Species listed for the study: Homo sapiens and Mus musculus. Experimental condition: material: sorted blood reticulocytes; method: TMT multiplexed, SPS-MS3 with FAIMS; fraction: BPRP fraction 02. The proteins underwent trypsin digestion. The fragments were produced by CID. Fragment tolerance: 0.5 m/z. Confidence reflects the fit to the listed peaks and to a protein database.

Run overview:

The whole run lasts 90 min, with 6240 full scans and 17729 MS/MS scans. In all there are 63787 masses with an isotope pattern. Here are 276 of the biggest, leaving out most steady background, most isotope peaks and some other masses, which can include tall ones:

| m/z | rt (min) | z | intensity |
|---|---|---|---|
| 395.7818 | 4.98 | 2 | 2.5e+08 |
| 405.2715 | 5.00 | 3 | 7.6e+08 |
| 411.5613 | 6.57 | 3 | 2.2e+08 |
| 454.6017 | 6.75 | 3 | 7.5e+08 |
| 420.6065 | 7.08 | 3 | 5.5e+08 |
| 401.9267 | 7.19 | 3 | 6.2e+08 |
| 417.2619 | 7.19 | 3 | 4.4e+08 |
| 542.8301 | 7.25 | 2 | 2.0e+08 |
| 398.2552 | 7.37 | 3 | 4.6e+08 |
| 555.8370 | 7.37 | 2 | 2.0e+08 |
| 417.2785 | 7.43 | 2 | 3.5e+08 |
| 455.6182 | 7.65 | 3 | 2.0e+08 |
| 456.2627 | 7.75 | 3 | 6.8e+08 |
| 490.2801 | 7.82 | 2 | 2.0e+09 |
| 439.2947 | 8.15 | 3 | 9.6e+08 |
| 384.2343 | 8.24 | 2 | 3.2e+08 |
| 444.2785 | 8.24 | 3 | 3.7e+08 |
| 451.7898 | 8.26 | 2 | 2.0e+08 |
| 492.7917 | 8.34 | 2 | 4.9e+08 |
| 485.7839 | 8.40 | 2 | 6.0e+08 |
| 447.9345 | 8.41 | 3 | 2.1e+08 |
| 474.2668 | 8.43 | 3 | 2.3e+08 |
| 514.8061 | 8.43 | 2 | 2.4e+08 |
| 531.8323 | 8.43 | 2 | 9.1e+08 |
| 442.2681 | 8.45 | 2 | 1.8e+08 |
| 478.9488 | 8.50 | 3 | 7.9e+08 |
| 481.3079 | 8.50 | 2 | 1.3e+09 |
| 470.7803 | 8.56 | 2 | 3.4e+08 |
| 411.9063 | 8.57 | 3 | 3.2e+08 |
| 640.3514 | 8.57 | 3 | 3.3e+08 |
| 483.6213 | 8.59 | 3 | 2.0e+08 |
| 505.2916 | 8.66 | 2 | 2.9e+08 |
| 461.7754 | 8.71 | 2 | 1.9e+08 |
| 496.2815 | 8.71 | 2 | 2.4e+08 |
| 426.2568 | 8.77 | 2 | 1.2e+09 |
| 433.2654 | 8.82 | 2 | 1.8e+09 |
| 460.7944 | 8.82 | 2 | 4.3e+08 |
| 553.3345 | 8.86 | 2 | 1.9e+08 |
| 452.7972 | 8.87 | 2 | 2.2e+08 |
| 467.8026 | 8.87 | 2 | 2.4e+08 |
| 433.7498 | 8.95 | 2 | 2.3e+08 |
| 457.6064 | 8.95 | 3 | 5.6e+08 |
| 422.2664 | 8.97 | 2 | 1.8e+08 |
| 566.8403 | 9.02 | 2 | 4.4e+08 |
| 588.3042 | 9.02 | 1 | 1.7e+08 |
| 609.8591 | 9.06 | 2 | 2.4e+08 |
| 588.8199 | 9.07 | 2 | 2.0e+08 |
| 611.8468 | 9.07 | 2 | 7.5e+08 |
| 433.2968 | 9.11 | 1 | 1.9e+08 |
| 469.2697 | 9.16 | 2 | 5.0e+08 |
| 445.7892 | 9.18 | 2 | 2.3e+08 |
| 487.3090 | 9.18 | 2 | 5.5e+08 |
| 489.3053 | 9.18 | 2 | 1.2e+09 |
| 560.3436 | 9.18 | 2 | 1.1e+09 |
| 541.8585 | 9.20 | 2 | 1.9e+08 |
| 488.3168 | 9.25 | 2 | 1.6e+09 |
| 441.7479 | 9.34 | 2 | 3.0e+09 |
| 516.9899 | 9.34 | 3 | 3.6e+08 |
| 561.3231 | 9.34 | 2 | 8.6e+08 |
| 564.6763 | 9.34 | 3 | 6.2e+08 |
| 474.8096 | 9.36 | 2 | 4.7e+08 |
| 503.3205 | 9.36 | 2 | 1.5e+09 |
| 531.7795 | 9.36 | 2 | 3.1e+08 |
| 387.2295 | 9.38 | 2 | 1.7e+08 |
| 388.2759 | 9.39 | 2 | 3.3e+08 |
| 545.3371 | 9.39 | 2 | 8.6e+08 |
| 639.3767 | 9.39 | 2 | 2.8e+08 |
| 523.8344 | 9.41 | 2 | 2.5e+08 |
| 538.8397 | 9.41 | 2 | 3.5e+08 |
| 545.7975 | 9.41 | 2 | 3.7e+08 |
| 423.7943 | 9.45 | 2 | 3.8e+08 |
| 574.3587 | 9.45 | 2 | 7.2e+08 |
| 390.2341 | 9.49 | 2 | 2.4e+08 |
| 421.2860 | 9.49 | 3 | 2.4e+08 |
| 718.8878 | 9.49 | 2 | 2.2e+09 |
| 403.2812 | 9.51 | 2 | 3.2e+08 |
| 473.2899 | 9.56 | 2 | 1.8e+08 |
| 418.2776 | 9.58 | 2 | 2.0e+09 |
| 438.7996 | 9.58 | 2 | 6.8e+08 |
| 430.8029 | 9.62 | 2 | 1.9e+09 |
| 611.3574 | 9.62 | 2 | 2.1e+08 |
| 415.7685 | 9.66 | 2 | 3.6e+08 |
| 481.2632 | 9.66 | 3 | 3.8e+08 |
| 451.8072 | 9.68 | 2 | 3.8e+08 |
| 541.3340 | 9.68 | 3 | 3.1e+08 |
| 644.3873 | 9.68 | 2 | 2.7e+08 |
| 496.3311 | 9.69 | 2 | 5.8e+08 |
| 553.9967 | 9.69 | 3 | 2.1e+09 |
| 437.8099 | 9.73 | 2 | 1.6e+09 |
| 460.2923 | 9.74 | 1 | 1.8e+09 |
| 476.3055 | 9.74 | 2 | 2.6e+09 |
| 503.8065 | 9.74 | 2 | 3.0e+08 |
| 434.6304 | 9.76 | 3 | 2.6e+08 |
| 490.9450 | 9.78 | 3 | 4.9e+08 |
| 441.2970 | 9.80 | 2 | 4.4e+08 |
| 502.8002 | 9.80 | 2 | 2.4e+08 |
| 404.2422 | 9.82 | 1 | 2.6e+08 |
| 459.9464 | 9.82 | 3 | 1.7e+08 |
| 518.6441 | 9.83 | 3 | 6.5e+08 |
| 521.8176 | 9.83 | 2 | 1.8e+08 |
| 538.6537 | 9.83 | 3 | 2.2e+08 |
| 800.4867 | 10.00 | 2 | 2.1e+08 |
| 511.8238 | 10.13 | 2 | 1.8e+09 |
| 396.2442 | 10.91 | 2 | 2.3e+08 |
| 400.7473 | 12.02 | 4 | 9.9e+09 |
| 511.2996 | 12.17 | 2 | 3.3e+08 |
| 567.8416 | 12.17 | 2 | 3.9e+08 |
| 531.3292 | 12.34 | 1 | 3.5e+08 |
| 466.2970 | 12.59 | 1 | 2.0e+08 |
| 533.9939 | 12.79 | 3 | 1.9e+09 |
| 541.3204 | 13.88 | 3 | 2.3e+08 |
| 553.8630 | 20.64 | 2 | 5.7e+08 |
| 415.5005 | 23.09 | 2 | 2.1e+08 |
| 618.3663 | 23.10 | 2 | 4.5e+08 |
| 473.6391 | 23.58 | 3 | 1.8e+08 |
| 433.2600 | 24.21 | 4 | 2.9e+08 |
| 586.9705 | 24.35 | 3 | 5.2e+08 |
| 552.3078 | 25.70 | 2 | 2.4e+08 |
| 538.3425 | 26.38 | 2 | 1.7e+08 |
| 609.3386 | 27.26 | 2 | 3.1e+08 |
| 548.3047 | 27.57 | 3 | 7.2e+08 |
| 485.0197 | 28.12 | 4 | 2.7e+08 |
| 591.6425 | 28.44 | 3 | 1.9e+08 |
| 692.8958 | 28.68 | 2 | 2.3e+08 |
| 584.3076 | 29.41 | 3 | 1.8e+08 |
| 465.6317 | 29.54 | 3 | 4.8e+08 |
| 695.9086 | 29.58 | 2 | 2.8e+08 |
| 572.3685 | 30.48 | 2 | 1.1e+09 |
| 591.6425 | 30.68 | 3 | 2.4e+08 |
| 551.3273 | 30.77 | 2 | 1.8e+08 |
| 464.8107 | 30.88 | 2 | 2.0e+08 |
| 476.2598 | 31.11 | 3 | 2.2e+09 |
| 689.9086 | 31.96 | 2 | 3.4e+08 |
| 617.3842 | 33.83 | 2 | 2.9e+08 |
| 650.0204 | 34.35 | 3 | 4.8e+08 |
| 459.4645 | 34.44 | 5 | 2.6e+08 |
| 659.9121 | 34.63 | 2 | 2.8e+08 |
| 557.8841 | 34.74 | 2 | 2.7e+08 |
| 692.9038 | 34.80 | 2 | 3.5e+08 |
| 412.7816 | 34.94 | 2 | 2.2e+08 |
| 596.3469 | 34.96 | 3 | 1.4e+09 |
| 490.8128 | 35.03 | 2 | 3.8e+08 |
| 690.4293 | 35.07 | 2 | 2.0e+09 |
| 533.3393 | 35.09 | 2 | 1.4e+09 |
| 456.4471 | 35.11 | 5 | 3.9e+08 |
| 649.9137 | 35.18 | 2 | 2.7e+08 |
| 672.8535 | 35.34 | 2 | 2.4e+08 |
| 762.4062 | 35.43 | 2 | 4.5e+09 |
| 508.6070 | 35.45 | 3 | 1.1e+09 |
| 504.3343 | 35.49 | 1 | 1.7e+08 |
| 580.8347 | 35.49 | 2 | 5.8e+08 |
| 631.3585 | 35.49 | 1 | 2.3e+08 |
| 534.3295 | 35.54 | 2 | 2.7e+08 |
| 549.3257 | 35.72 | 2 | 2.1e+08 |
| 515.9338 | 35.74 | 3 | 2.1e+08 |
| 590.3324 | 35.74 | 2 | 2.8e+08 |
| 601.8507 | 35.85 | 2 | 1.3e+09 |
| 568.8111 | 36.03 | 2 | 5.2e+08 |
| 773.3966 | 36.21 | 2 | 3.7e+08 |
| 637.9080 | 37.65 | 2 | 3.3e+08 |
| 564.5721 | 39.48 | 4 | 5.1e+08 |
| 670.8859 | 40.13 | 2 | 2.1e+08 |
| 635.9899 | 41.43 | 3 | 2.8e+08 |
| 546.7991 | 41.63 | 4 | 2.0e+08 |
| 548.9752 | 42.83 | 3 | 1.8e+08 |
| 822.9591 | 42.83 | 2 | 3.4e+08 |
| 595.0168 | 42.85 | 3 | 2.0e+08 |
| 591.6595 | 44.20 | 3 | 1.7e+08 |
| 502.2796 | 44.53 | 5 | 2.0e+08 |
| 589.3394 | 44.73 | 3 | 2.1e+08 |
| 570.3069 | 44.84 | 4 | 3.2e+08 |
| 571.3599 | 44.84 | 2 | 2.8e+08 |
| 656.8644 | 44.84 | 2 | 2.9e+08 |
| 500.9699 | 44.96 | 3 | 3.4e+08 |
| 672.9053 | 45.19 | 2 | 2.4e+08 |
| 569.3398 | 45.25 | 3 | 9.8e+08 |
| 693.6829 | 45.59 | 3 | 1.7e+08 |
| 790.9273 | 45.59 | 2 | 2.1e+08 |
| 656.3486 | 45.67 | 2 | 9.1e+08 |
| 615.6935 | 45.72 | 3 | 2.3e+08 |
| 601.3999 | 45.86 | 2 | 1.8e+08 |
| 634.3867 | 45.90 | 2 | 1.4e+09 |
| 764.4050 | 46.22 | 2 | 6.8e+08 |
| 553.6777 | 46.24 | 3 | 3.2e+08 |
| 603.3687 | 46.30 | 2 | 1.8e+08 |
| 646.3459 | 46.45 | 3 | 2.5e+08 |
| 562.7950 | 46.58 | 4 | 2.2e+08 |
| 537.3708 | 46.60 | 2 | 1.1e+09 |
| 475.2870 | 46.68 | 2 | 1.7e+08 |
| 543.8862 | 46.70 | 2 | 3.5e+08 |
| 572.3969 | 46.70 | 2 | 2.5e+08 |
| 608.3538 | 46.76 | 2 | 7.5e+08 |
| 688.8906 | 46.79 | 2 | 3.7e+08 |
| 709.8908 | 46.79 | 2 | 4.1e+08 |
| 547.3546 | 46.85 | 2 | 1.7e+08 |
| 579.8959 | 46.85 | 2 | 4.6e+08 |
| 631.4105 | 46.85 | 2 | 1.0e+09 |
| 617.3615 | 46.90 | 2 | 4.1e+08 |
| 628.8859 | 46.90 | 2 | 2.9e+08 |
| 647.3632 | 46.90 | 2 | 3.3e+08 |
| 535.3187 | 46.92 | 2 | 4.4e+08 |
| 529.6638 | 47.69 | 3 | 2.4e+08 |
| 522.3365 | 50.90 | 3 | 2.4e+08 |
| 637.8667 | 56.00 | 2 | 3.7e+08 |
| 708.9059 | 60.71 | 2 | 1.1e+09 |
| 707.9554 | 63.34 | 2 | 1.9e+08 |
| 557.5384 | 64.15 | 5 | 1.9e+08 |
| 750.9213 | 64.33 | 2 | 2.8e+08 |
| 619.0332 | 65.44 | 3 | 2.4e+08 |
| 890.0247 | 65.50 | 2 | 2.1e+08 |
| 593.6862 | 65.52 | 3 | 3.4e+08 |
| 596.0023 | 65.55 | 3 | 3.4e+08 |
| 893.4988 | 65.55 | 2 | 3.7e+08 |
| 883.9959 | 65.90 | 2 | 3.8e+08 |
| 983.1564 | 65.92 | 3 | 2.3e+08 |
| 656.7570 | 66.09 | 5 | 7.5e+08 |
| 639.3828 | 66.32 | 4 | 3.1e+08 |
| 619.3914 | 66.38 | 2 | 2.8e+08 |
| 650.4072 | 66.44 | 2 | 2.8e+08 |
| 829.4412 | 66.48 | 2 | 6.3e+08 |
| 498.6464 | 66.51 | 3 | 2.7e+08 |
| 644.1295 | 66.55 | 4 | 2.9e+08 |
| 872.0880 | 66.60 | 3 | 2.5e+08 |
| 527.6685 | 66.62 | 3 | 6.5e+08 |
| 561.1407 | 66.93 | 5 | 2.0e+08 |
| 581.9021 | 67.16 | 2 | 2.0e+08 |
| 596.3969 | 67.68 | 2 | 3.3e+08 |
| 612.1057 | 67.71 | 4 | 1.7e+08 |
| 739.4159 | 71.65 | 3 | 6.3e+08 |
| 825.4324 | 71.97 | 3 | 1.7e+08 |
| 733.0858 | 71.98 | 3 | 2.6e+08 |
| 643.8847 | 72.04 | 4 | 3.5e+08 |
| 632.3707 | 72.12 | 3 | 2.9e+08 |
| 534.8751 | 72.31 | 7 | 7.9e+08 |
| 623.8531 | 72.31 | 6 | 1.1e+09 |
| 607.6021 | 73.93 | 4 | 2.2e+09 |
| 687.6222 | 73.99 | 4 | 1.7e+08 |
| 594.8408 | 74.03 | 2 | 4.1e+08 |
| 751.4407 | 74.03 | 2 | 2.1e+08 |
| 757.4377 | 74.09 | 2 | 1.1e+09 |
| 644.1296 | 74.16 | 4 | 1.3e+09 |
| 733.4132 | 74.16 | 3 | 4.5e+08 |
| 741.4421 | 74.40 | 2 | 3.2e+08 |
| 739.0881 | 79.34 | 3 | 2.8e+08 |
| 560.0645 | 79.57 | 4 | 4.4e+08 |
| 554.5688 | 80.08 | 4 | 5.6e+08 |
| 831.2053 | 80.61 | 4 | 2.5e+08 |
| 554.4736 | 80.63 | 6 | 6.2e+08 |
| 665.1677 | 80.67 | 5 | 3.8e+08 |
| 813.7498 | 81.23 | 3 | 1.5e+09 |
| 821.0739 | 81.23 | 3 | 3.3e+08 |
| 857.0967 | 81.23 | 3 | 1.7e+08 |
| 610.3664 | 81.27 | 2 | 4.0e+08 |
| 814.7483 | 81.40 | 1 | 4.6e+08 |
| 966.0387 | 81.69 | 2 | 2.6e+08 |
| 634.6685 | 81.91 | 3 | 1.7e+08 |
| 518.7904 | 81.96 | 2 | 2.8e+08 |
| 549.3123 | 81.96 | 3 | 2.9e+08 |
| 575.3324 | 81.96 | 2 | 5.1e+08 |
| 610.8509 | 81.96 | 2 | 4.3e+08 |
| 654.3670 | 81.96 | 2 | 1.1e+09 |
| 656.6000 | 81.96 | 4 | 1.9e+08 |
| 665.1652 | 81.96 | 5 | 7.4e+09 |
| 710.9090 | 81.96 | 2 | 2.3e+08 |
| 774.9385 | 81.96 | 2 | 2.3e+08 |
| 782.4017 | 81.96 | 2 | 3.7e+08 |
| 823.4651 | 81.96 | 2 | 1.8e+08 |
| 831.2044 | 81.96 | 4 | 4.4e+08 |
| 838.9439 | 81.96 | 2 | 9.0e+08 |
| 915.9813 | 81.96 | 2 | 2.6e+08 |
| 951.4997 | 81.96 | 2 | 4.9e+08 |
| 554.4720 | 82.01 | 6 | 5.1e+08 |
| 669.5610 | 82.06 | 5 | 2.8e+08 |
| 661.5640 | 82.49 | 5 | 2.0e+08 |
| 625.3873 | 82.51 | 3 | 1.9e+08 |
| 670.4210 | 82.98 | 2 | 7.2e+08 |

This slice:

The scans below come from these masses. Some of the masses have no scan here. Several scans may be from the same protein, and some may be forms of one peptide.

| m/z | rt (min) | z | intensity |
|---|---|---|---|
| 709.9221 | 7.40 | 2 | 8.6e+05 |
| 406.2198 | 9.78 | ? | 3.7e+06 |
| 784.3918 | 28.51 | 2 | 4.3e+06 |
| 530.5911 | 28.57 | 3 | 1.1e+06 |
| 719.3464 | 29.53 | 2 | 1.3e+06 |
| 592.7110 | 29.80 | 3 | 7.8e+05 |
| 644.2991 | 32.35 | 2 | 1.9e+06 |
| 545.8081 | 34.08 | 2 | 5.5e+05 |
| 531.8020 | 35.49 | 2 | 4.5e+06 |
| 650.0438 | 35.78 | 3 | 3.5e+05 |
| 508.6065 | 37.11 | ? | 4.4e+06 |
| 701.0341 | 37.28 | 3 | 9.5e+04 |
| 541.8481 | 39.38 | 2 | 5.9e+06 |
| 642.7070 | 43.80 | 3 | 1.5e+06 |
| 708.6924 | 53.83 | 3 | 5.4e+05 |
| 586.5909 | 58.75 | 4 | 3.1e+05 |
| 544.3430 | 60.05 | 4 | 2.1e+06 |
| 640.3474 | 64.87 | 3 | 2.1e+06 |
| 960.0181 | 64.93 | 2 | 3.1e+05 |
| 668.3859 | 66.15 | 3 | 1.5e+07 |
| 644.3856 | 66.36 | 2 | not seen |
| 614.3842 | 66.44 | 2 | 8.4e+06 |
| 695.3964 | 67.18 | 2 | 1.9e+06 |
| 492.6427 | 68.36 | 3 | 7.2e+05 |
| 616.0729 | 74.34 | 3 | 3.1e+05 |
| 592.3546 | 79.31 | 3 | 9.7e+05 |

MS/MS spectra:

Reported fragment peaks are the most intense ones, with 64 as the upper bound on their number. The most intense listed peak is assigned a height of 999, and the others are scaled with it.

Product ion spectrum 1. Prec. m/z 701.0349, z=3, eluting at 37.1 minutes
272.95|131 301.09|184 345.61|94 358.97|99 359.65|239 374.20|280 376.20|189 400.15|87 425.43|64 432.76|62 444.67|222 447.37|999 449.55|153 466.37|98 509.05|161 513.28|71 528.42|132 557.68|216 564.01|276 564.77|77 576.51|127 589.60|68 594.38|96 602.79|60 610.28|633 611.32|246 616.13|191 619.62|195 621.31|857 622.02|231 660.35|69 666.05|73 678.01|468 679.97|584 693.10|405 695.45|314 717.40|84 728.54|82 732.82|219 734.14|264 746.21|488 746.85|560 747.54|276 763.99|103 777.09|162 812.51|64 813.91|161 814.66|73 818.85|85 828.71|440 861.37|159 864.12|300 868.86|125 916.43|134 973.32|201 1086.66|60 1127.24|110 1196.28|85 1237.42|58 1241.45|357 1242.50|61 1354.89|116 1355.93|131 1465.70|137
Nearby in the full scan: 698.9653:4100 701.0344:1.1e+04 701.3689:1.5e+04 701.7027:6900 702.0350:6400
Explained peaks: 376.20 [y1 +K(tmt)], 447.37 [y2 +A], 610.28 [y3 +Y], 747.54 [y4 +H], 374.20 [y4^2], 1237.42 [y8], 619.62 [y8^2], 693.10 [y9^2 +F], 466.37 [b2 +(tmt)-HV], 717.40 [b4 +HN], 432.76 [b5^2 +F], 564.01 [b7^2 +MM], 1241.45 [b8 +D], 621.31 [b8^2], 678.01 [b9^2 +I], 746.85 [b10^2 +H], 818.85 [y11^2 or b11-H2O^2], 611.32 [y3 M+1], 1242.50 [b8 M+1]
Match: (tmt)-HVHNFMMDIHYAK(tmt) 99%

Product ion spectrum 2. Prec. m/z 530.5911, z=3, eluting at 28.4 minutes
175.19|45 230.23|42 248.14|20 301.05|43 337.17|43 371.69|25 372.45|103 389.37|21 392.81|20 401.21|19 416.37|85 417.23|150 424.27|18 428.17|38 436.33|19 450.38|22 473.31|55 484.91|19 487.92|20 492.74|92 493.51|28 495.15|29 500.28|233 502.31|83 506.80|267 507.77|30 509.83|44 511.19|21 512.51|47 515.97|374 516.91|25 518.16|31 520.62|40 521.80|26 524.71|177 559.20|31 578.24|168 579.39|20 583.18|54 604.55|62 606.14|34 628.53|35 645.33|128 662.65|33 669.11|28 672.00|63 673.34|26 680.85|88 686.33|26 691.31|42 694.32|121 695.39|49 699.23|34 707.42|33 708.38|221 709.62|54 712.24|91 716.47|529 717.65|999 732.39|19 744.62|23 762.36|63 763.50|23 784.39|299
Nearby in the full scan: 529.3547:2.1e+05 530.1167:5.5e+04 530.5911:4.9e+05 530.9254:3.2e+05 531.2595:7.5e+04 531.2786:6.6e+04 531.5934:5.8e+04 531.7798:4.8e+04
Explained peaks: 175.19 [y1 +R], 578.24 [y5], 450.38 [y8^2 +AVE(na)], 559.20 [y10^2 +MS], 645.33 [y12^2 +AT], 473.31 [b3 +(tmt)-AAT], 691.31 [b5 +MS], 762.36 [b6 +A], 506.80 [b8^2 +VE(na)], 708.38 [b12^2], 712.24 [y6-NH3], 673.34 [b5-H2O], 372.45 [b2 or b6-H2O^2], 524.71 [p-H2O^3], 579.39 [y5 M+1], 763.50 [b6 M+1]
Match: (tmt)-AATMSAVEAATC(cam)R with a sodium ion in place of a proton (+21.982 Da); the site is not settled 90%

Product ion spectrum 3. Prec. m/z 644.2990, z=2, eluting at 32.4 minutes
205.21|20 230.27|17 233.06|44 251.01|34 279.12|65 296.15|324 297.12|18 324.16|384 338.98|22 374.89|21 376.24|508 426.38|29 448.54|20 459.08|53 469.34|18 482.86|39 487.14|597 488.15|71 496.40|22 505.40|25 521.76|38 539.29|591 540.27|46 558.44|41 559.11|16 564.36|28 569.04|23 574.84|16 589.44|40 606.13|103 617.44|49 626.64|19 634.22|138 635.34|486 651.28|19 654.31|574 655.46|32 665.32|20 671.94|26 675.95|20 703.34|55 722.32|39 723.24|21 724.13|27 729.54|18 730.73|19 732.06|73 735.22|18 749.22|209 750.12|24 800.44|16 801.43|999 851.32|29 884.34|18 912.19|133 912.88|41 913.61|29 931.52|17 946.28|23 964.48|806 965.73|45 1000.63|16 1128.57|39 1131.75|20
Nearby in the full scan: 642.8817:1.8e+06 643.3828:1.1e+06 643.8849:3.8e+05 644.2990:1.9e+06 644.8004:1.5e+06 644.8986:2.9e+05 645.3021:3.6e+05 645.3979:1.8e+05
Explained peaks: 376.24 [y1 +K(tmt)], 539.29 [y2 +Y], 654.31 [y3 +D], 801.43 [y4 +F], 964.48 [y5 +Y], 482.86 [y5^2], 564.36 [y6^2 +Y], 324.16 [b2 +C(cam)Y], 487.14 [b3 +Y], 634.22 [b4 +F], 749.22 [b5 +D], 912.19 [b6 +Y], 296.15 [a2], 459.08 [a3], 606.13 [a4], 635.34 [p-H2O^2], 488.15 [b3 M+1], 540.27 [y2 M+1], 655.46 [y3 M+1], 750.12 [b5 M+1]
Match: C(cam)YYFDYK(tmt) 99%

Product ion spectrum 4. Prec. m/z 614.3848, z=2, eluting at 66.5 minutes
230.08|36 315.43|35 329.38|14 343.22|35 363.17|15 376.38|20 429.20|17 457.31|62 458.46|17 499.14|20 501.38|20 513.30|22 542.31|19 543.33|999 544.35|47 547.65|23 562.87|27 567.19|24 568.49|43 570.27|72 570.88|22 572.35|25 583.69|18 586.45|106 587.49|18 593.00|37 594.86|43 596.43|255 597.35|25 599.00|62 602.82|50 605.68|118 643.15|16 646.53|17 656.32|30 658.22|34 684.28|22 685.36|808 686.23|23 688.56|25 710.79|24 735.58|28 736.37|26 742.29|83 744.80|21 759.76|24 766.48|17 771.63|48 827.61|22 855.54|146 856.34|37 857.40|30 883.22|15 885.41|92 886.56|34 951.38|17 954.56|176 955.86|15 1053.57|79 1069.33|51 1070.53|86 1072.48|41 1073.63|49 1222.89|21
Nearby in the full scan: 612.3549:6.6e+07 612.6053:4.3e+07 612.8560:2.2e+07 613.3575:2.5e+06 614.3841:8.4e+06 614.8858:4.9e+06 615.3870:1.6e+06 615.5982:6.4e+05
Explained peaks: 543.33 [y5], 658.22 [y6 +D], 771.63 [y7 +L], 885.41 [y8 +N], 343.22 [b1 +(tmt)-L], 457.31 [b2 +N], 570.27 [b3 +L], 685.36 [b4 +D], 742.29 [b5 +G], 855.54 [b6 +L], 954.56 [b7 +V], 1053.57 [b8 +V], 605.68 [p-H2O^2], 458.46 [b2 M+1], 544.35 [y5 M+1], 686.23 [b4 M+1], 856.34 [b6 M+1], 886.56 [y8 M+1]
Match: (tmt)-LNLDGLVVR 99%

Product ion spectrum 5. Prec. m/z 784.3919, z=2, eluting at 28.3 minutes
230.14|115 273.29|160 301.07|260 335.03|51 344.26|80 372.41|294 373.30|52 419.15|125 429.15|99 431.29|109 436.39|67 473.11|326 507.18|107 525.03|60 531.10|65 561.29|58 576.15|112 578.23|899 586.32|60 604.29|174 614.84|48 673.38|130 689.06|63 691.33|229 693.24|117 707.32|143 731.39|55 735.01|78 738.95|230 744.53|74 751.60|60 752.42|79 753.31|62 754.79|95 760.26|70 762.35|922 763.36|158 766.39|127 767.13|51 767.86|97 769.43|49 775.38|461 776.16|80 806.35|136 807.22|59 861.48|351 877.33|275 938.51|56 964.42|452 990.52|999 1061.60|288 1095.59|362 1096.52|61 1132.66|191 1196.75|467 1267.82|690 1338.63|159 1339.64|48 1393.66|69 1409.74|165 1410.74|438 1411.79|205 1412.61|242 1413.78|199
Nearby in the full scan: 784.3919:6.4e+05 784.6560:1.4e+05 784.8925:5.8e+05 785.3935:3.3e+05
Compared with scan 2, the neutral mass is about 21.98 Da lighter. Shared peaks include scan 2's b3, b5, b6 and y5.
Explained peaks: 335.03 [y2 +C(cam)R], 436.39 [y3 +T], 507.18 [y4 +A], 578.23 [y5 +A], 707.32 [y6 +E], 806.35 [y7 +V], 877.33 [y8 +A], 964.42 [y9 +S], 1095.59 [y10 +M], 1196.75 [y11 +T], 1267.82 [y12 +A], 301.07 [b1 +(tmt)-A], 372.41 [b2 +A], 473.11 [b3 +T], 604.29 [b4 +M], 691.33 [b5 +S], 762.35 [b6 +A], 861.48 [b7 +V], 990.52 [b8 +E], 1061.60 [b9 +A], 1132.66 [b10 +A], 1393.66 [b12 +TC(cam)], 419.15 [y3-NH3], 561.29 [y5-NH3], 586.32 [b4-H2O], 673.38 [b5-H2O], 744.53 [b6-H2O], 273.29 [a1], 344.26 [a2], 576.15 [a4], 775.38 [p-H2O^2], 373.30 [b2 M+1], 763.36 [b6 M+1], 807.22 [y7 M+1], 1096.52 [y10 M+1]
Match: (tmt)-AATMSAVEAATC(cam)R 99%

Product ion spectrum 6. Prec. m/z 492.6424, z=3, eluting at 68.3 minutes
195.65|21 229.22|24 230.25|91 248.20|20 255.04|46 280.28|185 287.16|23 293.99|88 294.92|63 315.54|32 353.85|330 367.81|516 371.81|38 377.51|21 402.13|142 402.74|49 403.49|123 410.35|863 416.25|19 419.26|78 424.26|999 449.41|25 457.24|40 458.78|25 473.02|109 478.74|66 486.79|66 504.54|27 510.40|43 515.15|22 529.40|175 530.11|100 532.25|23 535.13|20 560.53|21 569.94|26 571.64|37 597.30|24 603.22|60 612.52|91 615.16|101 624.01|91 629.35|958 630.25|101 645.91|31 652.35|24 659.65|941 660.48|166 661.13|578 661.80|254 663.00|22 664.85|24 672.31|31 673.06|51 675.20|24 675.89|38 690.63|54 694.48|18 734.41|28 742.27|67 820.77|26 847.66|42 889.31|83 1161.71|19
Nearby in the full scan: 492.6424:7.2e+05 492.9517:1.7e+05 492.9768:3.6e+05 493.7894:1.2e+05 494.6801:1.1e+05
Explained peaks: 419.26 [y3 +FD(-h2o)R], 532.25 [y4 +L], 629.35 [y5 +P], 742.27 [y6 +L], 371.81 [y6^2], 889.31 [y7 +F], 293.99 [b1^2 +(tmt)-K(tmt)], 734.41 [b2 +F], 367.81 [b2^2], 847.66 [b3 +L], 424.26 [b3^2], 473.02 [b4^2 +P], 529.40 [b5^2 +L], 255.04 [y2-NH3], 402.13 [y3-NH3], 630.25 [y5 M+1]
Match: (tmt)-K(tmt)FLPLFD(-h2o)R 50%

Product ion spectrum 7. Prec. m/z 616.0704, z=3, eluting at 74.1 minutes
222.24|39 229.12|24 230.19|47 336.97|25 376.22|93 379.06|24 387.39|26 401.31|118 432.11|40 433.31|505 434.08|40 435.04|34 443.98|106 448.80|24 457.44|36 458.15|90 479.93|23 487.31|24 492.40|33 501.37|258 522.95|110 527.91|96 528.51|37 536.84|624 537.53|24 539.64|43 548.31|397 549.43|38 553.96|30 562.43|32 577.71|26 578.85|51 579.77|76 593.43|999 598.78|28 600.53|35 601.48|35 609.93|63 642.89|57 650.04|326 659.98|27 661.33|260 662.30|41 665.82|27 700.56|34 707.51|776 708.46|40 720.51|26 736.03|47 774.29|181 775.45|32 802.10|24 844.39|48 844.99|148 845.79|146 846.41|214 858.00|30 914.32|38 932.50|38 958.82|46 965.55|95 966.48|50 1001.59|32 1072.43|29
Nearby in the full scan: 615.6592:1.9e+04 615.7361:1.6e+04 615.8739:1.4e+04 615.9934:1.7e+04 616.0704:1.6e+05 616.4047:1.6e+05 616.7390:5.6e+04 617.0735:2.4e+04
Explained peaks: 376.22 [y1 +K(tmt)], 433.31 [y2 +G], 548.31 [y3 +D], 661.33 [y4 +L], 932.50 [y7 +SAL], 700.56 [b2 +(tmt)-K(tmt)L], 401.31 [b3^2 +T], 1001.59 [b5 +LS], 501.37 [b5^2], 536.84 [b6^2 +A], 593.43 [b7^2 +L], 650.04 [b8^2 +L], 707.51 [b9^2 +D], 736.03 [b10^2 +G], 527.91 [b6-H2O^2], 549.43 [y3 M+1], 662.30 [y4 M+1]
Match: (tmt)-K(tmt)LTLSALLDGK(tmt) 65%; alternatively (tmt)-K(tmt)LTLSALIDGK(tmt) 30%

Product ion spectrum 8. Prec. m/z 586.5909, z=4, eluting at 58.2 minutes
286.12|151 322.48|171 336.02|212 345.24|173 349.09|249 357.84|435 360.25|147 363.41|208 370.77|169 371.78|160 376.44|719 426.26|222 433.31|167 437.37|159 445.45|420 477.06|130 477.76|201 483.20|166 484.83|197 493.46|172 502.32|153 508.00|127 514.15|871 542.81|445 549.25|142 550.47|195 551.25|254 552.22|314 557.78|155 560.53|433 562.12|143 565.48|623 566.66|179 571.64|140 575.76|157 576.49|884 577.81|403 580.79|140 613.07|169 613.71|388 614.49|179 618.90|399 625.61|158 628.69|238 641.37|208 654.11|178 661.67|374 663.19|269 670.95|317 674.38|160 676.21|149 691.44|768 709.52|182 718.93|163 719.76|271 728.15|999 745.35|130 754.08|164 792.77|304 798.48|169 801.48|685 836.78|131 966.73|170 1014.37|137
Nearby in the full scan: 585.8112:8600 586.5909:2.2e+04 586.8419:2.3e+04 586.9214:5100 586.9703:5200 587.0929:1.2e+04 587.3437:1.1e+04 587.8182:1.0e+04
Explained peaks: no assignments
Match: no peptide assigned

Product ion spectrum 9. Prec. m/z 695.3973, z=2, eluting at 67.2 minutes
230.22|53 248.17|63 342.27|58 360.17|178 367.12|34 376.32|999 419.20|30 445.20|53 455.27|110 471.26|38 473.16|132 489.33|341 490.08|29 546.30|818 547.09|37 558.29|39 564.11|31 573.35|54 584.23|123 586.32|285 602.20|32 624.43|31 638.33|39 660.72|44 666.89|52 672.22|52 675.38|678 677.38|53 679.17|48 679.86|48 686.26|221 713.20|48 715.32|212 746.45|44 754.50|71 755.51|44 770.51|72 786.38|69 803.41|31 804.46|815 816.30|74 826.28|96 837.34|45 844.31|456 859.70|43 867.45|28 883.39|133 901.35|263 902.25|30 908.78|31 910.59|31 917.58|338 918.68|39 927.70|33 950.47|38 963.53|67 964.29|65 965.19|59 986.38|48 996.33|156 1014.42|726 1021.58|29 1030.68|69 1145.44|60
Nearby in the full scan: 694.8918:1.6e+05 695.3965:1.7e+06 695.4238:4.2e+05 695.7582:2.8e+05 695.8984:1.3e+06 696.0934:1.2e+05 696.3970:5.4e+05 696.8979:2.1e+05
Explained peaks: 376.32 [y1 +K(tmt)], 489.33 [y2 +L], 546.30 [y3 +G], 675.38 [y4 +E], 804.46 [y5 +E], 917.58 [y6 +L], 1030.68 [y7 +L], 573.35 [y8^2 +D], 360.17 [b3 +LMD], 473.16 [b4 +L], 586.32 [b5 +L], 715.32 [b6 +E], 844.31 [b7 +E], 901.35 [b8 +G], 1014.42 [b9 +L], 471.26 [y2-H2O], 786.38 [y5-H2O], 455.27 [b4-H2O], 826.28 [b7-H2O], 883.39 [b8-H2O], 996.33 [b9-H2O], 445.20 [a4], 558.29 [a5], 686.26 [p-H2O^2], 902.25 [b8 M+1], 918.68 [y6 M+1]
Match: LMDLLEEGLK(tmt) 99%

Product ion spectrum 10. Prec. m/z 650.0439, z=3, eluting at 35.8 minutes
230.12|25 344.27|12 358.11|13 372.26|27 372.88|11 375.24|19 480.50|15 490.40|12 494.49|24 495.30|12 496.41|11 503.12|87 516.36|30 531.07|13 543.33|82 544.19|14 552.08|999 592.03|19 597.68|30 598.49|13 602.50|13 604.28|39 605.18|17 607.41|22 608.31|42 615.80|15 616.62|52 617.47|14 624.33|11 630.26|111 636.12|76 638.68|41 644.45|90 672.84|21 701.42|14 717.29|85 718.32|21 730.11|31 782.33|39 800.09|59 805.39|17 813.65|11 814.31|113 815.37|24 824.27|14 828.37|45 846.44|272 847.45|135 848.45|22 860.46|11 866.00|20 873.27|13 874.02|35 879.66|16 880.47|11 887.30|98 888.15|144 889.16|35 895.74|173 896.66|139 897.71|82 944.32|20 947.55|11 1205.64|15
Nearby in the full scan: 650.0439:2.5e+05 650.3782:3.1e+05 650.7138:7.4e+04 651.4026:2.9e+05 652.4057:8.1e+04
Explained peaks: 604.28 [y6], 717.29 [y7 +I], 846.44 [y8 +E], 372.26 [b2^2 +(tmt)-RK(tmt)], 494.49 [b4^2 +PF], 552.08 [b5^2 +D], 616.62 [b6^2 +E], 672.84 [b7^2 +I], 730.11 [b9^2 +GG], 814.31 [b11^2 +PA], 887.30 [b12^2 +F], 828.37 [y8-H2O], 944.32 [y9-NH3], 607.41 [b6-H2O^2], 644.45 [p-H2O^3], 605.18 [y6 M+1], 718.32 [y7 M+1], 847.45 [y8 M+1]
Match: (tmt)-RK(tmt)PFDEIGGPAFR 99%

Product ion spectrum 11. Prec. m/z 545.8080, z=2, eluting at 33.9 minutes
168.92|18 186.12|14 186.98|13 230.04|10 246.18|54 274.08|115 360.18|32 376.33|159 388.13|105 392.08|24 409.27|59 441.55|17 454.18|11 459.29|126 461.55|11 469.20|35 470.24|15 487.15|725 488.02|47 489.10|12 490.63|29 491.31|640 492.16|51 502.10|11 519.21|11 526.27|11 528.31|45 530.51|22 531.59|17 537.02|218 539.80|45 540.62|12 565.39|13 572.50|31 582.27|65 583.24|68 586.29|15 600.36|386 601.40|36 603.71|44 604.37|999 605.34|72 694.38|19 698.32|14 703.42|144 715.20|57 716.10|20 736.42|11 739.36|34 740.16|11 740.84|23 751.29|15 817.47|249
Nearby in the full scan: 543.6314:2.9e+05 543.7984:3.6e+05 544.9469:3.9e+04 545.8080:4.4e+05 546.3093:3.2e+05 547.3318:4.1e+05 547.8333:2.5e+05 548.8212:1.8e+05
Explained peaks: 376.33 [y1 +K(tmt)], 491.31 [y2 +D], 604.37 [y3 +I], 703.42 [y4 +V], 817.47 [y5 +N], 409.27 [y5^2], 274.08 [b2 +SW], 388.13 [b3 +N], 487.15 [b4 +V], 600.36 [b5 +I], 715.20 [b6 +D], 469.20 [b4-H2O], 582.27 [b5-H2O], 583.24 [b5-NH3], 246.18 [a2], 360.18 [a3], 459.29 [a4], 537.02 [p-H2O^2], 488.02 [b4 M+1], 492.16 [y2 M+1], 601.40 [b5 M+1], 605.34 [y3 M+1], 716.10 [b6 M+1]
Match: SWNVIDK(tmt) 99%

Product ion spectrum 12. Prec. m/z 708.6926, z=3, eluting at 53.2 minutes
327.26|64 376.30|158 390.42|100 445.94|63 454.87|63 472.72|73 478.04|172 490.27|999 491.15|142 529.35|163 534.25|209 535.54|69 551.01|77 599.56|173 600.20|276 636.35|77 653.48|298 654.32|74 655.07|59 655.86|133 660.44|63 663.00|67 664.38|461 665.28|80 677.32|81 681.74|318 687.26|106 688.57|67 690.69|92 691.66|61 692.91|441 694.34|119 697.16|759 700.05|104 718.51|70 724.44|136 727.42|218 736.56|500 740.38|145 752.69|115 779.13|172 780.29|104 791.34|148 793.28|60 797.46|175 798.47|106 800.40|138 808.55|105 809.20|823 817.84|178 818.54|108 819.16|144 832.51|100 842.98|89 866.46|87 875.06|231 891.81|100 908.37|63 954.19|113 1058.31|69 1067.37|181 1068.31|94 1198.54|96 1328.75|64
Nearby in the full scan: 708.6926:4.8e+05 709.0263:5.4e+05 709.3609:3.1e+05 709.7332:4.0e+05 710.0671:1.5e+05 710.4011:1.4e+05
Explained peaks: 376.30 [y1 +K(tmt)], 490.27 [y2 +N], 653.48 [y3 +Y], 327.26 [y3^2], 740.38 [y4 +S], 797.46 [y5 +G], 529.35 [y7^2 +ME], 791.34 [b7], 478.04 [b8^2 +Y], 1067.37 [b9 +L], 1198.54 [b10 +M], 600.20 [b10^2], 664.38 [b11^2 +E], 692.91 [b12^2 +G], 736.56 [b13^2 +S], 817.84 [b14^2 +Y], 875.06 [b15^2 +N], 636.35 [y3-NH3], 908.37 [y6-H2O], 727.42 [b13-H2O^2], 534.25 [b5 or b9^2], 491.15 [y2 M+1], 654.32 [y3 M+1], 798.47 [y5 M+1], 1068.31 [b9 M+1]
Match: HPVSLEQYLMEGSYNK(tmt) 99%

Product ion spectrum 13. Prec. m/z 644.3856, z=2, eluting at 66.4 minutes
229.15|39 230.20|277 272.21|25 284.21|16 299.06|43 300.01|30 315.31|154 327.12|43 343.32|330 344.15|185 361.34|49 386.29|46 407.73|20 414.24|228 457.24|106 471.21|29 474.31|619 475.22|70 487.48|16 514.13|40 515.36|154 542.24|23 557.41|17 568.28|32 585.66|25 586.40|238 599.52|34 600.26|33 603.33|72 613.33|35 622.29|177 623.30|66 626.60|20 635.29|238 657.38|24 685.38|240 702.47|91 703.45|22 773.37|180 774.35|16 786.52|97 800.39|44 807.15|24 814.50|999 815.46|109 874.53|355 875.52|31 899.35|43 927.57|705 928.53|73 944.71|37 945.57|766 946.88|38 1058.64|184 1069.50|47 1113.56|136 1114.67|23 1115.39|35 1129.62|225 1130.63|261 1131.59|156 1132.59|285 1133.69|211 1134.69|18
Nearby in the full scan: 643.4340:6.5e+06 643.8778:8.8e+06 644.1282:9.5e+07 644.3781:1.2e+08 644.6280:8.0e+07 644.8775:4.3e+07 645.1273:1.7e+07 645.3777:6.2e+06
Explained peaks: 361.34 [y2 +WR], 474.31 [y3 +I], 603.33 [y4 +E], 702.47 [y5 +V], 773.37 [y6 +A], 874.53 [y7 +T], 945.57 [y8 +A], 343.32 [b1 +(tmt)-L], 414.24 [b2 +A], 515.36 [b3 +T], 586.40 [b4 +A], 814.50 [b6 +VE], 927.57 [b7 +I], 1113.56 [b8 +W], 457.24 [y3-NH3], 568.28 [b4-H2O], 315.31 [a1], 386.29 [a2], 786.52 [a6], 685.38 [b5 or y5-NH3], 635.29 [p-H2O^2], 475.22 [y3 M+1], 703.45 [y5 M+1], 774.35 [y6 M+1], 815.46 [b6 M+1], 875.52 [y7 M+1], 1114.67 [b8 M+1]
Match: (tmt)-LATAVEIWR 99%

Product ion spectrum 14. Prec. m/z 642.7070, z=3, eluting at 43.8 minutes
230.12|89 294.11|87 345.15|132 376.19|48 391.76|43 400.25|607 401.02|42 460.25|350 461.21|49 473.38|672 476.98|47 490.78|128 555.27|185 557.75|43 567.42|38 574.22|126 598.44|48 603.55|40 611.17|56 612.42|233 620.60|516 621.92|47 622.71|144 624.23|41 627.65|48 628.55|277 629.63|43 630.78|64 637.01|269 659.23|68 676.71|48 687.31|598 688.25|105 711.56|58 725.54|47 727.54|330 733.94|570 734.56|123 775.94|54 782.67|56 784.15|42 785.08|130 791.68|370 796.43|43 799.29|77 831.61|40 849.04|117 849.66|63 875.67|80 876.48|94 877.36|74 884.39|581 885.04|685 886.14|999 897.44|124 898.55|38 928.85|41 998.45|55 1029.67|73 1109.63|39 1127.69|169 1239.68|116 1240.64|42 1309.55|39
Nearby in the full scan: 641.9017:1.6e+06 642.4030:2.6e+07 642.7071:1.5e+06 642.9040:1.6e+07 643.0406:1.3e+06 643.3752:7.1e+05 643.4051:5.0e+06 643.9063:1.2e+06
Explained peaks: 376.19 [y1 +K(tmt)], 473.38 [y2 +P], 400.25 [y5^2 +AVR], 1029.67 [y7 +TE], 1239.68 [y9 +PL], 620.60 [y9^2], 733.94 [y11^2 +NL], 791.68 [y12^2 +D], 345.15 [b1 +(tmt)-D], 460.25 [b2 +D], 574.22 [b3 +N], 687.31 [b4 +L], 897.44 [b6 +PL], 998.45 [b7 +T], 1127.69 [b8 +E], 727.54 [b11^2 +AVR], 775.94 [b12^2 +P], 612.42 [y3-NH3], 490.78 [b7-H2O^2], 1109.63 [b8-H2O], 555.27 [b8-H2O^2], 637.01 [p-H2O^3], 461.21 [b2 M+1], 688.25 [b4 M+1], 898.55 [b6 M+1], 1240.64 [y9 M+1]
Match: (tmt)-DDNLPLTEAVRPK(tmt) 99%

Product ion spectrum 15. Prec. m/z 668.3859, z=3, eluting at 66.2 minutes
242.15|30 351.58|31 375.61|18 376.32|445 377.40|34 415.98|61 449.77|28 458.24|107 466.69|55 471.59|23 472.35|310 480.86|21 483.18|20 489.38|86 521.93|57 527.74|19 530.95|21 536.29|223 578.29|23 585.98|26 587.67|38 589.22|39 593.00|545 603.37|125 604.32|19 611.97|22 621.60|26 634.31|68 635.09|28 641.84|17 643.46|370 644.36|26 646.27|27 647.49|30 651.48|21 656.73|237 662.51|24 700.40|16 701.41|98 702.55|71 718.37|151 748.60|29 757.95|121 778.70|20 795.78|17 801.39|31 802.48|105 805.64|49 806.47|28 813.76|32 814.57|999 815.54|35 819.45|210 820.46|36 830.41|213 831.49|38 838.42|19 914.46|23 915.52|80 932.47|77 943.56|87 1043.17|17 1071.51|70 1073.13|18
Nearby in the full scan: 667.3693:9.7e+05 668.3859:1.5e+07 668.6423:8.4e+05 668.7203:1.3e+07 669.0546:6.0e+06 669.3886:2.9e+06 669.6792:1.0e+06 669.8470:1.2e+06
Explained peaks: 376.32 [y1 +K(tmt)], 489.38 [y2 +L], 603.37 [y3 +N], 718.37 [y4 +D], 819.45 [y5 +T], 932.47 [y6 +L], 466.69 [y6^2], 530.95 [y7^2 +Q], 651.48 [y9^2 +QL], 589.22 [b3 +(tmt)-ETE], 830.41 [b5 +LQ], 943.56 [b6 +L], 472.35 [b6^2], 1071.51 [b7 +Q], 536.29 [b7^2], 593.00 [b8^2 +L], 643.46 [b9^2 +T], 757.95 [b11^2 +DN], 814.57 [b12^2 +L], 801.39 [y5-H2O], 458.24 [y6-NH3^2 or y6-H2O^2], 802.48 [y5-NH3 or a5], 915.52 [y6-NH3 or a6], 377.40 [y1 M+1], 604.32 [y3 M+1], 820.46 [y5 M+1], 831.49 [b5 M+1]
Match: (tmt)-ETELQLQLTDNLK(tmt) 99%

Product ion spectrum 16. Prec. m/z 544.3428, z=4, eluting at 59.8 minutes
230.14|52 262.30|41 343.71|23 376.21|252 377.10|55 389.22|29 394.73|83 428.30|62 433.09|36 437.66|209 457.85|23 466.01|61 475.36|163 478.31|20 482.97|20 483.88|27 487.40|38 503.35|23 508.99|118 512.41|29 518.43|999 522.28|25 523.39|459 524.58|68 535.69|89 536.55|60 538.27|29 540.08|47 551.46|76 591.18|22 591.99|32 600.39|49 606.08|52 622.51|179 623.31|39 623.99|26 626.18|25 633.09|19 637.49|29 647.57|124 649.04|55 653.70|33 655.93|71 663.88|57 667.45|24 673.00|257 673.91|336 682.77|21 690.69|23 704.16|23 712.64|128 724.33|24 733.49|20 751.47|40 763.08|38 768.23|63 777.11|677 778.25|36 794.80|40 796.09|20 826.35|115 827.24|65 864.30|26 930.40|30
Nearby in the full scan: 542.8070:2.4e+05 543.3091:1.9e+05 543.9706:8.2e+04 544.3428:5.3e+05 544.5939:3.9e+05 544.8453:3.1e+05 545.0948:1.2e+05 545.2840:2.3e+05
Explained peaks: 376.21 [y1 +K(tmt)], 523.39 [y2 +F], 622.51 [y3 +V], 751.47 [y4 +E], 394.73 [b6^3], 437.66 [b7^3 +E], 712.64 [b8^2 +L], 475.36 [b8^3], 777.11 [b9^2 +E], 518.43 [b9^3], 826.35 [b10^2 +V], 733.49 [y4-H2O], 377.10 [y1 M+1], 524.58 [y2 M+1], 623.31 [y3 M+1]
Match: (tmt)-K(tmt)VLRPEELEVFK(tmt) 99%

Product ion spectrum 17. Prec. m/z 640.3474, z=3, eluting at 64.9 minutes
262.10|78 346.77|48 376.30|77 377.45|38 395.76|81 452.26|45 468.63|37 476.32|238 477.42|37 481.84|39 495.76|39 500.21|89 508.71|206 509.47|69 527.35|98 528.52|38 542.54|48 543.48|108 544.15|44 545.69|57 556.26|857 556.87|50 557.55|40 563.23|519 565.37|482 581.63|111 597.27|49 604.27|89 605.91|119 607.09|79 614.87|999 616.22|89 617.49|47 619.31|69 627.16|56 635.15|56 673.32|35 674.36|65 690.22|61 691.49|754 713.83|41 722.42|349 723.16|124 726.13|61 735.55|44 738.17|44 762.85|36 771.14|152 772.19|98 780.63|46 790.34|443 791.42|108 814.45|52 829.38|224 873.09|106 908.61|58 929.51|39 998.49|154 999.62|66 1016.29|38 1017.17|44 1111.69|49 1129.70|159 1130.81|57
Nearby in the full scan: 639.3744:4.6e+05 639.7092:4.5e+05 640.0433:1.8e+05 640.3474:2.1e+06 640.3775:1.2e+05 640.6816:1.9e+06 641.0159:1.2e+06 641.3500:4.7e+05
Explained peaks: 262.10 [y2 +SR], 476.32 [y4 +DV], 563.23 [y5 +S], 691.49 [y6 +Q], 790.34 [y7 +V], 395.76 [y7^2], 452.26 [y8^2 +L], 495.76 [y9^2 +S], 527.35 [b3 +(tmt)-LAL], 814.45 [b6 +SEA], 929.51 [b7 +D], 508.71 [b8^2 +S], 1129.70 [b9 +L], 565.37 [b9^2], 614.87 [b10^2 +V], 722.42 [b12^2 +QS], 829.38 [b14^2 +DV], 873.09 [b15^2 +S], 673.32 [y6-H2O], 674.36 [y6-NH3], 1111.69 [b9-H2O], 556.26 [b9-H2O^2], 605.91 [b10-H2O^2], 771.14 [b13-H2O^2], 477.42 [y4 M+1], 528.52 [b3 M+1], 791.42 [y7 M+1], 1130.81 [b9 M+1]
Match: (tmt)-LALSEADSLVQSDVSR 99%

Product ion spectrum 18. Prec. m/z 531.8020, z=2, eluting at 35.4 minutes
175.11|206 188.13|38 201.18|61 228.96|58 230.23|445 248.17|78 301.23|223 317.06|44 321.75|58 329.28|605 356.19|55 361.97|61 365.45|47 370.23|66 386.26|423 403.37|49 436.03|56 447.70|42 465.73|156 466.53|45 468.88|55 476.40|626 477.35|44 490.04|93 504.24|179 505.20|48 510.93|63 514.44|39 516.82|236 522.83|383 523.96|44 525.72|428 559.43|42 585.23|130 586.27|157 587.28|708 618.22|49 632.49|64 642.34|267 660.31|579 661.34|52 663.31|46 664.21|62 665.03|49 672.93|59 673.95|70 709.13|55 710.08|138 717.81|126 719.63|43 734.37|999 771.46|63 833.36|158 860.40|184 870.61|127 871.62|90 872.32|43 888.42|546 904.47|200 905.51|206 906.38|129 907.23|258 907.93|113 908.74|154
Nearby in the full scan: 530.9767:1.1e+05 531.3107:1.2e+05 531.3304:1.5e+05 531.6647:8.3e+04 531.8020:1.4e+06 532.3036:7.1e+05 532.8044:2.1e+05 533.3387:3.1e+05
Explained peaks: 175.11 [y1 +R], 403.37 [y3 +PM], 490.04 [y4 +S], 587.28 [y5 +P], 734.37 [y6 +F], 329.28 [b1 +(tmt)-V], 476.40 [b2 +F], 660.31 [b4 +PS], 888.42 [b6 +PM], 642.34 [b4-H2O], 870.61 [b6-H2O], 301.23 [a1], 522.83 [p-H2O^2], 477.35 [b2 M+1], 661.34 [b4 M+1], 871.62 [b6-H2O M+1]
Match: (tmt)-VFPSPMR 95%

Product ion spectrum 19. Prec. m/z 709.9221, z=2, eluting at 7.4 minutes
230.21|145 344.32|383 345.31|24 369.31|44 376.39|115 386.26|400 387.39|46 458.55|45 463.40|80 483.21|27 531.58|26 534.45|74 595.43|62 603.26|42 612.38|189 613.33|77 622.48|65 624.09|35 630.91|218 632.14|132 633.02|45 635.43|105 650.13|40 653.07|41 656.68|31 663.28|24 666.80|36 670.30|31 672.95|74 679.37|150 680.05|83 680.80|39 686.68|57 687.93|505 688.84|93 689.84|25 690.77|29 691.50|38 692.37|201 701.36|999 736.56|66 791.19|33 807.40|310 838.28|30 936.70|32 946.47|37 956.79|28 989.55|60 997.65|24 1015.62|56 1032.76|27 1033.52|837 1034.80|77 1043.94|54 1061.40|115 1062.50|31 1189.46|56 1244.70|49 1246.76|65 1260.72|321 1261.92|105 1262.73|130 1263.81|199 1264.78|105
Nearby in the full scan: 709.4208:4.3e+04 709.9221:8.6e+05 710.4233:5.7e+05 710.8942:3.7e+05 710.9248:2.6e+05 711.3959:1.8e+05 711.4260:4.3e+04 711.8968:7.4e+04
Explained peaks: 376.39 [y1 +K(tmt)], 463.40 [y2 +S], 534.45 [y3 +A], 635.43 [y4 +T], 736.56 [y5 +T], 807.40 [y6 +A], 936.70 [y7 +E], 1033.52 [y8 +P], 386.26 [b1 +(tmt)-R], 483.21 [b2 +P], 612.38 [b3 +E], 595.43 [b3-NH3], 701.36 [p-H2O^2], 387.39 [b1 M+1], 613.33 [b3 M+1]
Match: (tmt)-RPEATTASK(tmt) 99%

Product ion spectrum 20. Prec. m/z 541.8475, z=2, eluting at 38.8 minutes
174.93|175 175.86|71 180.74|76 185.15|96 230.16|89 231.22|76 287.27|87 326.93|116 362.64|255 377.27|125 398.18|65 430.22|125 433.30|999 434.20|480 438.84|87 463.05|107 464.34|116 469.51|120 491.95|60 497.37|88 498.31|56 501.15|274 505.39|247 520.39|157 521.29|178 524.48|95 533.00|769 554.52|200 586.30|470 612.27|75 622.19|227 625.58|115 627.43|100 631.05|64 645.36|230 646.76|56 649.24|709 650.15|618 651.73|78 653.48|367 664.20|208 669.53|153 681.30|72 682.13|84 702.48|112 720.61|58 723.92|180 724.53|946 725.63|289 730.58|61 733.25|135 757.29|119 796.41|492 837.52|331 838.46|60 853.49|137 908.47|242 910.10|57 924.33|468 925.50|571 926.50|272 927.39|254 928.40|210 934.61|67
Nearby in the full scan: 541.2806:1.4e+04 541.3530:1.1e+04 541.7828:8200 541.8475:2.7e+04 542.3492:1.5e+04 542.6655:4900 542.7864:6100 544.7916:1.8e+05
Explained peaks: 174.93 [y1 +R], 430.22 [y4 +ALA], 586.30 [y6 +GV], 796.41 [y8 +PL], 287.27 [b1 +(tmt)-G], 497.37 [b3 +PL], 554.52 [b4 +G], 653.48 [b5 +V], 724.53 [b6 +A], 837.52 [b7 +L], 908.47 [b8 +A], 469.51 [a3], 533.00 [p-H2O^2], 725.63 [b6 M+1], 838.46 [b7 M+1]
Match: (tmt)-GPLGVALAR 99%

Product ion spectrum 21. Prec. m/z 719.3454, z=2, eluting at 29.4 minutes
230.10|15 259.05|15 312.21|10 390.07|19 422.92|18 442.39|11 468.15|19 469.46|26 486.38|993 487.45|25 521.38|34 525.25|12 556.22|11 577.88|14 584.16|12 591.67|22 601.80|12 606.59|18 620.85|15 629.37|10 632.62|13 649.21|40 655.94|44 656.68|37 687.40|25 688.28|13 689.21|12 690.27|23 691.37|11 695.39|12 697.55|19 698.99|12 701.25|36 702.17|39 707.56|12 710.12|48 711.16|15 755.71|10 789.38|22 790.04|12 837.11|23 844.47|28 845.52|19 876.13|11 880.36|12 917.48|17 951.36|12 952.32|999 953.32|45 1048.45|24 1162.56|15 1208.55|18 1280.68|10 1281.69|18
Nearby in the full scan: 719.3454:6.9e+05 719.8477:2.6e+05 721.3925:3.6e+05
Explained peaks: 486.38 [y4], 789.38 [y7 +GMD], 1048.45 [y9 +MQ], 521.38 [b2 +(tmt)-C(cam)M], 649.21 [b3 +Q], 837.11 [b5 +GM], 952.32 [b6 +D], 487.45 [y4 M+1], 953.32 [b6 M+1]
Match: (tmt)-C(cam)MQGMDPITR 99%

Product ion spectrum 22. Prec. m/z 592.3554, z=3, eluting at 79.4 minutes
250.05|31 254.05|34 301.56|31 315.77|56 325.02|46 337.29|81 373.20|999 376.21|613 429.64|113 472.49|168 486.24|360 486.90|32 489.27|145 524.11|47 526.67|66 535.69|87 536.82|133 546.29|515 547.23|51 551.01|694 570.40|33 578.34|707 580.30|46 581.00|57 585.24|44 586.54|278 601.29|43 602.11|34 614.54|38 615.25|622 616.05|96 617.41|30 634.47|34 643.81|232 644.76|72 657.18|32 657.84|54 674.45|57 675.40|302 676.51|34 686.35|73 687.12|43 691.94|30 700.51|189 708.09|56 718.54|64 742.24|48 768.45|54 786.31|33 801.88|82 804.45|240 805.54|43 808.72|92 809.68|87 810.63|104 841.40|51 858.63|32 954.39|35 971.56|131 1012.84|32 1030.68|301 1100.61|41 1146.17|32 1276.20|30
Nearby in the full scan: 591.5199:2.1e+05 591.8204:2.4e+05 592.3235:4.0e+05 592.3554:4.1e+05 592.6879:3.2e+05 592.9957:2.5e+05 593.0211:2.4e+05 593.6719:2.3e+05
Relative to scan 9, the neutral mass is about 385.26 Da heavier. Shared peaks include that scan's y1, y2, y3, y4, y5 and y7. Moved by the same mass: that scan's b5 to 971.56 (b6 here), b6 to 1100.61 (b7 here).
Explained peaks: 376.21 [y1 +K(tmt)], 489.27 [y2 +L], 546.29 [y3 +G], 675.40 [y4 +E], 804.45 [y5 +E], 1030.68 [y7 +LL], 315.77 [b3^2 +(tmt)-RLM], 373.20 [b4^2 +D], 429.64 [b5^2 +L], 971.56 [b6 +L], 486.24 [b6^2], 1100.61 [b7 +E], 551.01 [b7^2], 615.25 [b8^2 +E], 643.81 [b9^2 +G], 700.51 [b10^2 +L], 586.54 [p-H2O^3], 547.23 [y3 M+1], 676.51 [y4 M+1], 805.54 [y5 M+1]
Match: (tmt)-RLMDLLEEGLK(tmt) 99%

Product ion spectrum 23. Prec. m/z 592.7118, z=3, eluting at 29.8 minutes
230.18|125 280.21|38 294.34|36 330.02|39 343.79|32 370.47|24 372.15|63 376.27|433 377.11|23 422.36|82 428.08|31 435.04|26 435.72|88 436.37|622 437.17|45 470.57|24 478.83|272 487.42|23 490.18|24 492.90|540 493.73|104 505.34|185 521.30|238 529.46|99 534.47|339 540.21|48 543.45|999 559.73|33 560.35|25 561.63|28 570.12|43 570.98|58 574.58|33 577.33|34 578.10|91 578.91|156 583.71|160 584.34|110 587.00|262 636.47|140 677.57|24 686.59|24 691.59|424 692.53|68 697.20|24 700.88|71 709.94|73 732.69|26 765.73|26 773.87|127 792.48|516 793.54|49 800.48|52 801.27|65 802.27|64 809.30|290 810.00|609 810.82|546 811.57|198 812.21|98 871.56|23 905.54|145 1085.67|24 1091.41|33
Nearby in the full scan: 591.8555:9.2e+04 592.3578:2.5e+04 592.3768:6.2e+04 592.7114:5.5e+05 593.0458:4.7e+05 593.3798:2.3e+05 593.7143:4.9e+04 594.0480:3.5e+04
Explained peaks: 376.27 [y1 +K(tmt)], 505.34 [y2 +E], 691.59 [y4 +VS], 792.48 [y5 +T], 905.54 [y6 +I], 294.34 [b1^2 +(tmt)-K(tmt)], 686.59 [b2 +V], 343.79 [b2^2], 871.56 [b4 +GQ], 436.37 [b4^2], 492.90 [b5^2 +I], 1085.67 [b6 +T], 543.45 [b6^2], 636.47 [b8^2 +VS], 700.88 [b9^2 +E], 534.47 [b6-H2O^2], 584.34 [b7-NH3^2 or b7-H2O^2], 377.11 [y1 M+1], 692.53 [y4 M+1], 793.54 [y5 M+1]
Match: (tmt)-K(tmt)VGQITVSEK(tmt) 99%

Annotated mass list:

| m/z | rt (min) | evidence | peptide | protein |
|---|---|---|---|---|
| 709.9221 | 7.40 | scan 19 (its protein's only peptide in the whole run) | (tmt)-RPEATTASK(tmt) | Txlna (rests on one peptide) |
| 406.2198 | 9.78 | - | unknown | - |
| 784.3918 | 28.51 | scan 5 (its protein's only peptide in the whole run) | (tmt)-AATMSAVEAATC(cam)R | Pycr3 (rests on one peptide) |
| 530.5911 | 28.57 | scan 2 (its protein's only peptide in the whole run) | (tmt)-AATMSAVEAATC(cam)R with a sodium ion in place of a proton (+21.982 Da) (unlocalised) | Pycr3 (rests on one peptide) |
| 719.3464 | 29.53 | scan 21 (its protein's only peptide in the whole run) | (tmt)-C(cam)MQGMDPITR | Ubr2 (rests on one peptide) |
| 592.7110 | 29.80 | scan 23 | (tmt)-K(tmt)VGQITVSEK(tmt) | Myo9b |
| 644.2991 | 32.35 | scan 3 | C(cam)YYFDYK(tmt) | Psmd8 |
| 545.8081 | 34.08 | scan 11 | SWNVIDK(tmt) | Prcp |
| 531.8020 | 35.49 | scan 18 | (tmt)-VFPSPMR | Plcl2 |
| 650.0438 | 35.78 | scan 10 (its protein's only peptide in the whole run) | (tmt)-RK(tmt)PFDEIGGPAFR | Map3k7 (rests on one peptide) |
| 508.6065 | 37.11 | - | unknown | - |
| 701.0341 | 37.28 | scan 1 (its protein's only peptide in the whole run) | (tmt)-HVHNFMMDIHYAK(tmt) | Kcnn4 (rests on one peptide) |
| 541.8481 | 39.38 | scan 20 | (tmt)-GPLGVALAR | Plcl2 |
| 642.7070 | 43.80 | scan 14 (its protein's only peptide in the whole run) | (tmt)-DDNLPLTEAVRPK(tmt) | Syap1 (rests on one peptide) |
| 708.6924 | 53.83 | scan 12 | HPVSLEQYLMEGSYNK(tmt) | Psmd8 |
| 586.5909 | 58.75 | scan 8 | unknown | - |
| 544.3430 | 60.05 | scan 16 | (tmt)-K(tmt)VLRPEELEVFK(tmt) | Mthfd2 |
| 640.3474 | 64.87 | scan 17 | (tmt)-LALSEADSLVQSDVSR | Timm29 |
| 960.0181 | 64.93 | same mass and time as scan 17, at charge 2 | (tmt)-LALSEADSLVQSDVSR | Timm29 |
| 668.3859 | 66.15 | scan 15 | (tmt)-ETELQLQLTDNLK(tmt) | Fkbp15 |
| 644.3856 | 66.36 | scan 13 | (tmt)-LATAVEIWR | Myo9b |
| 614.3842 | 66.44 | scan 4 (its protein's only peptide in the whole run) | (tmt)-LNLDGLVVR | Icam4 (rests on one peptide) |
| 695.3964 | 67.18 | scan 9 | LMDLLEEGLK(tmt) | Rars1 |
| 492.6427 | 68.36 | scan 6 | (tmt)-K(tmt)FLPLFD(-h2o)R (uncertain) | Hspe1, if the peptide is right |
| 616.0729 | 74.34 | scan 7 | (tmt)-K(tmt)LTLSALLDGK(tmt) (I or L uncertain) | Vdac1 (or a close relative) |
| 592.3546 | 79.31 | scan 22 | (tmt)-RLMDLLEEGLK(tmt) | Rars1 |

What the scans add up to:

- Scans 3 and 12: 2 peptides of 26S proteasome non-ATPase regulatory subunit 8 (Psmd8, Q9CX56). These scans cover residues 176-182 and 231-246 of its 353 residues.
- Scans 9 and 22: 2 peptides of Arginine--tRNA ligase, cytoplasmic (Rars1, Q9D0I9). These scans cover residues 461-471 of its 660 residues.
- Scans 13 and 23: 2 peptides of Unconventional myosin-IXb (Myo9b, Q9QY06). These scans cover residues 1282-1290 and 1446-1455 of its 2114 residues.
- Scans 18 and 20: 2 peptides of Inactive phospholipase C-like protein 2 (Plcl2, Q8K394). These scans cover residues 76-84 and 676-682 of its 1128 residues.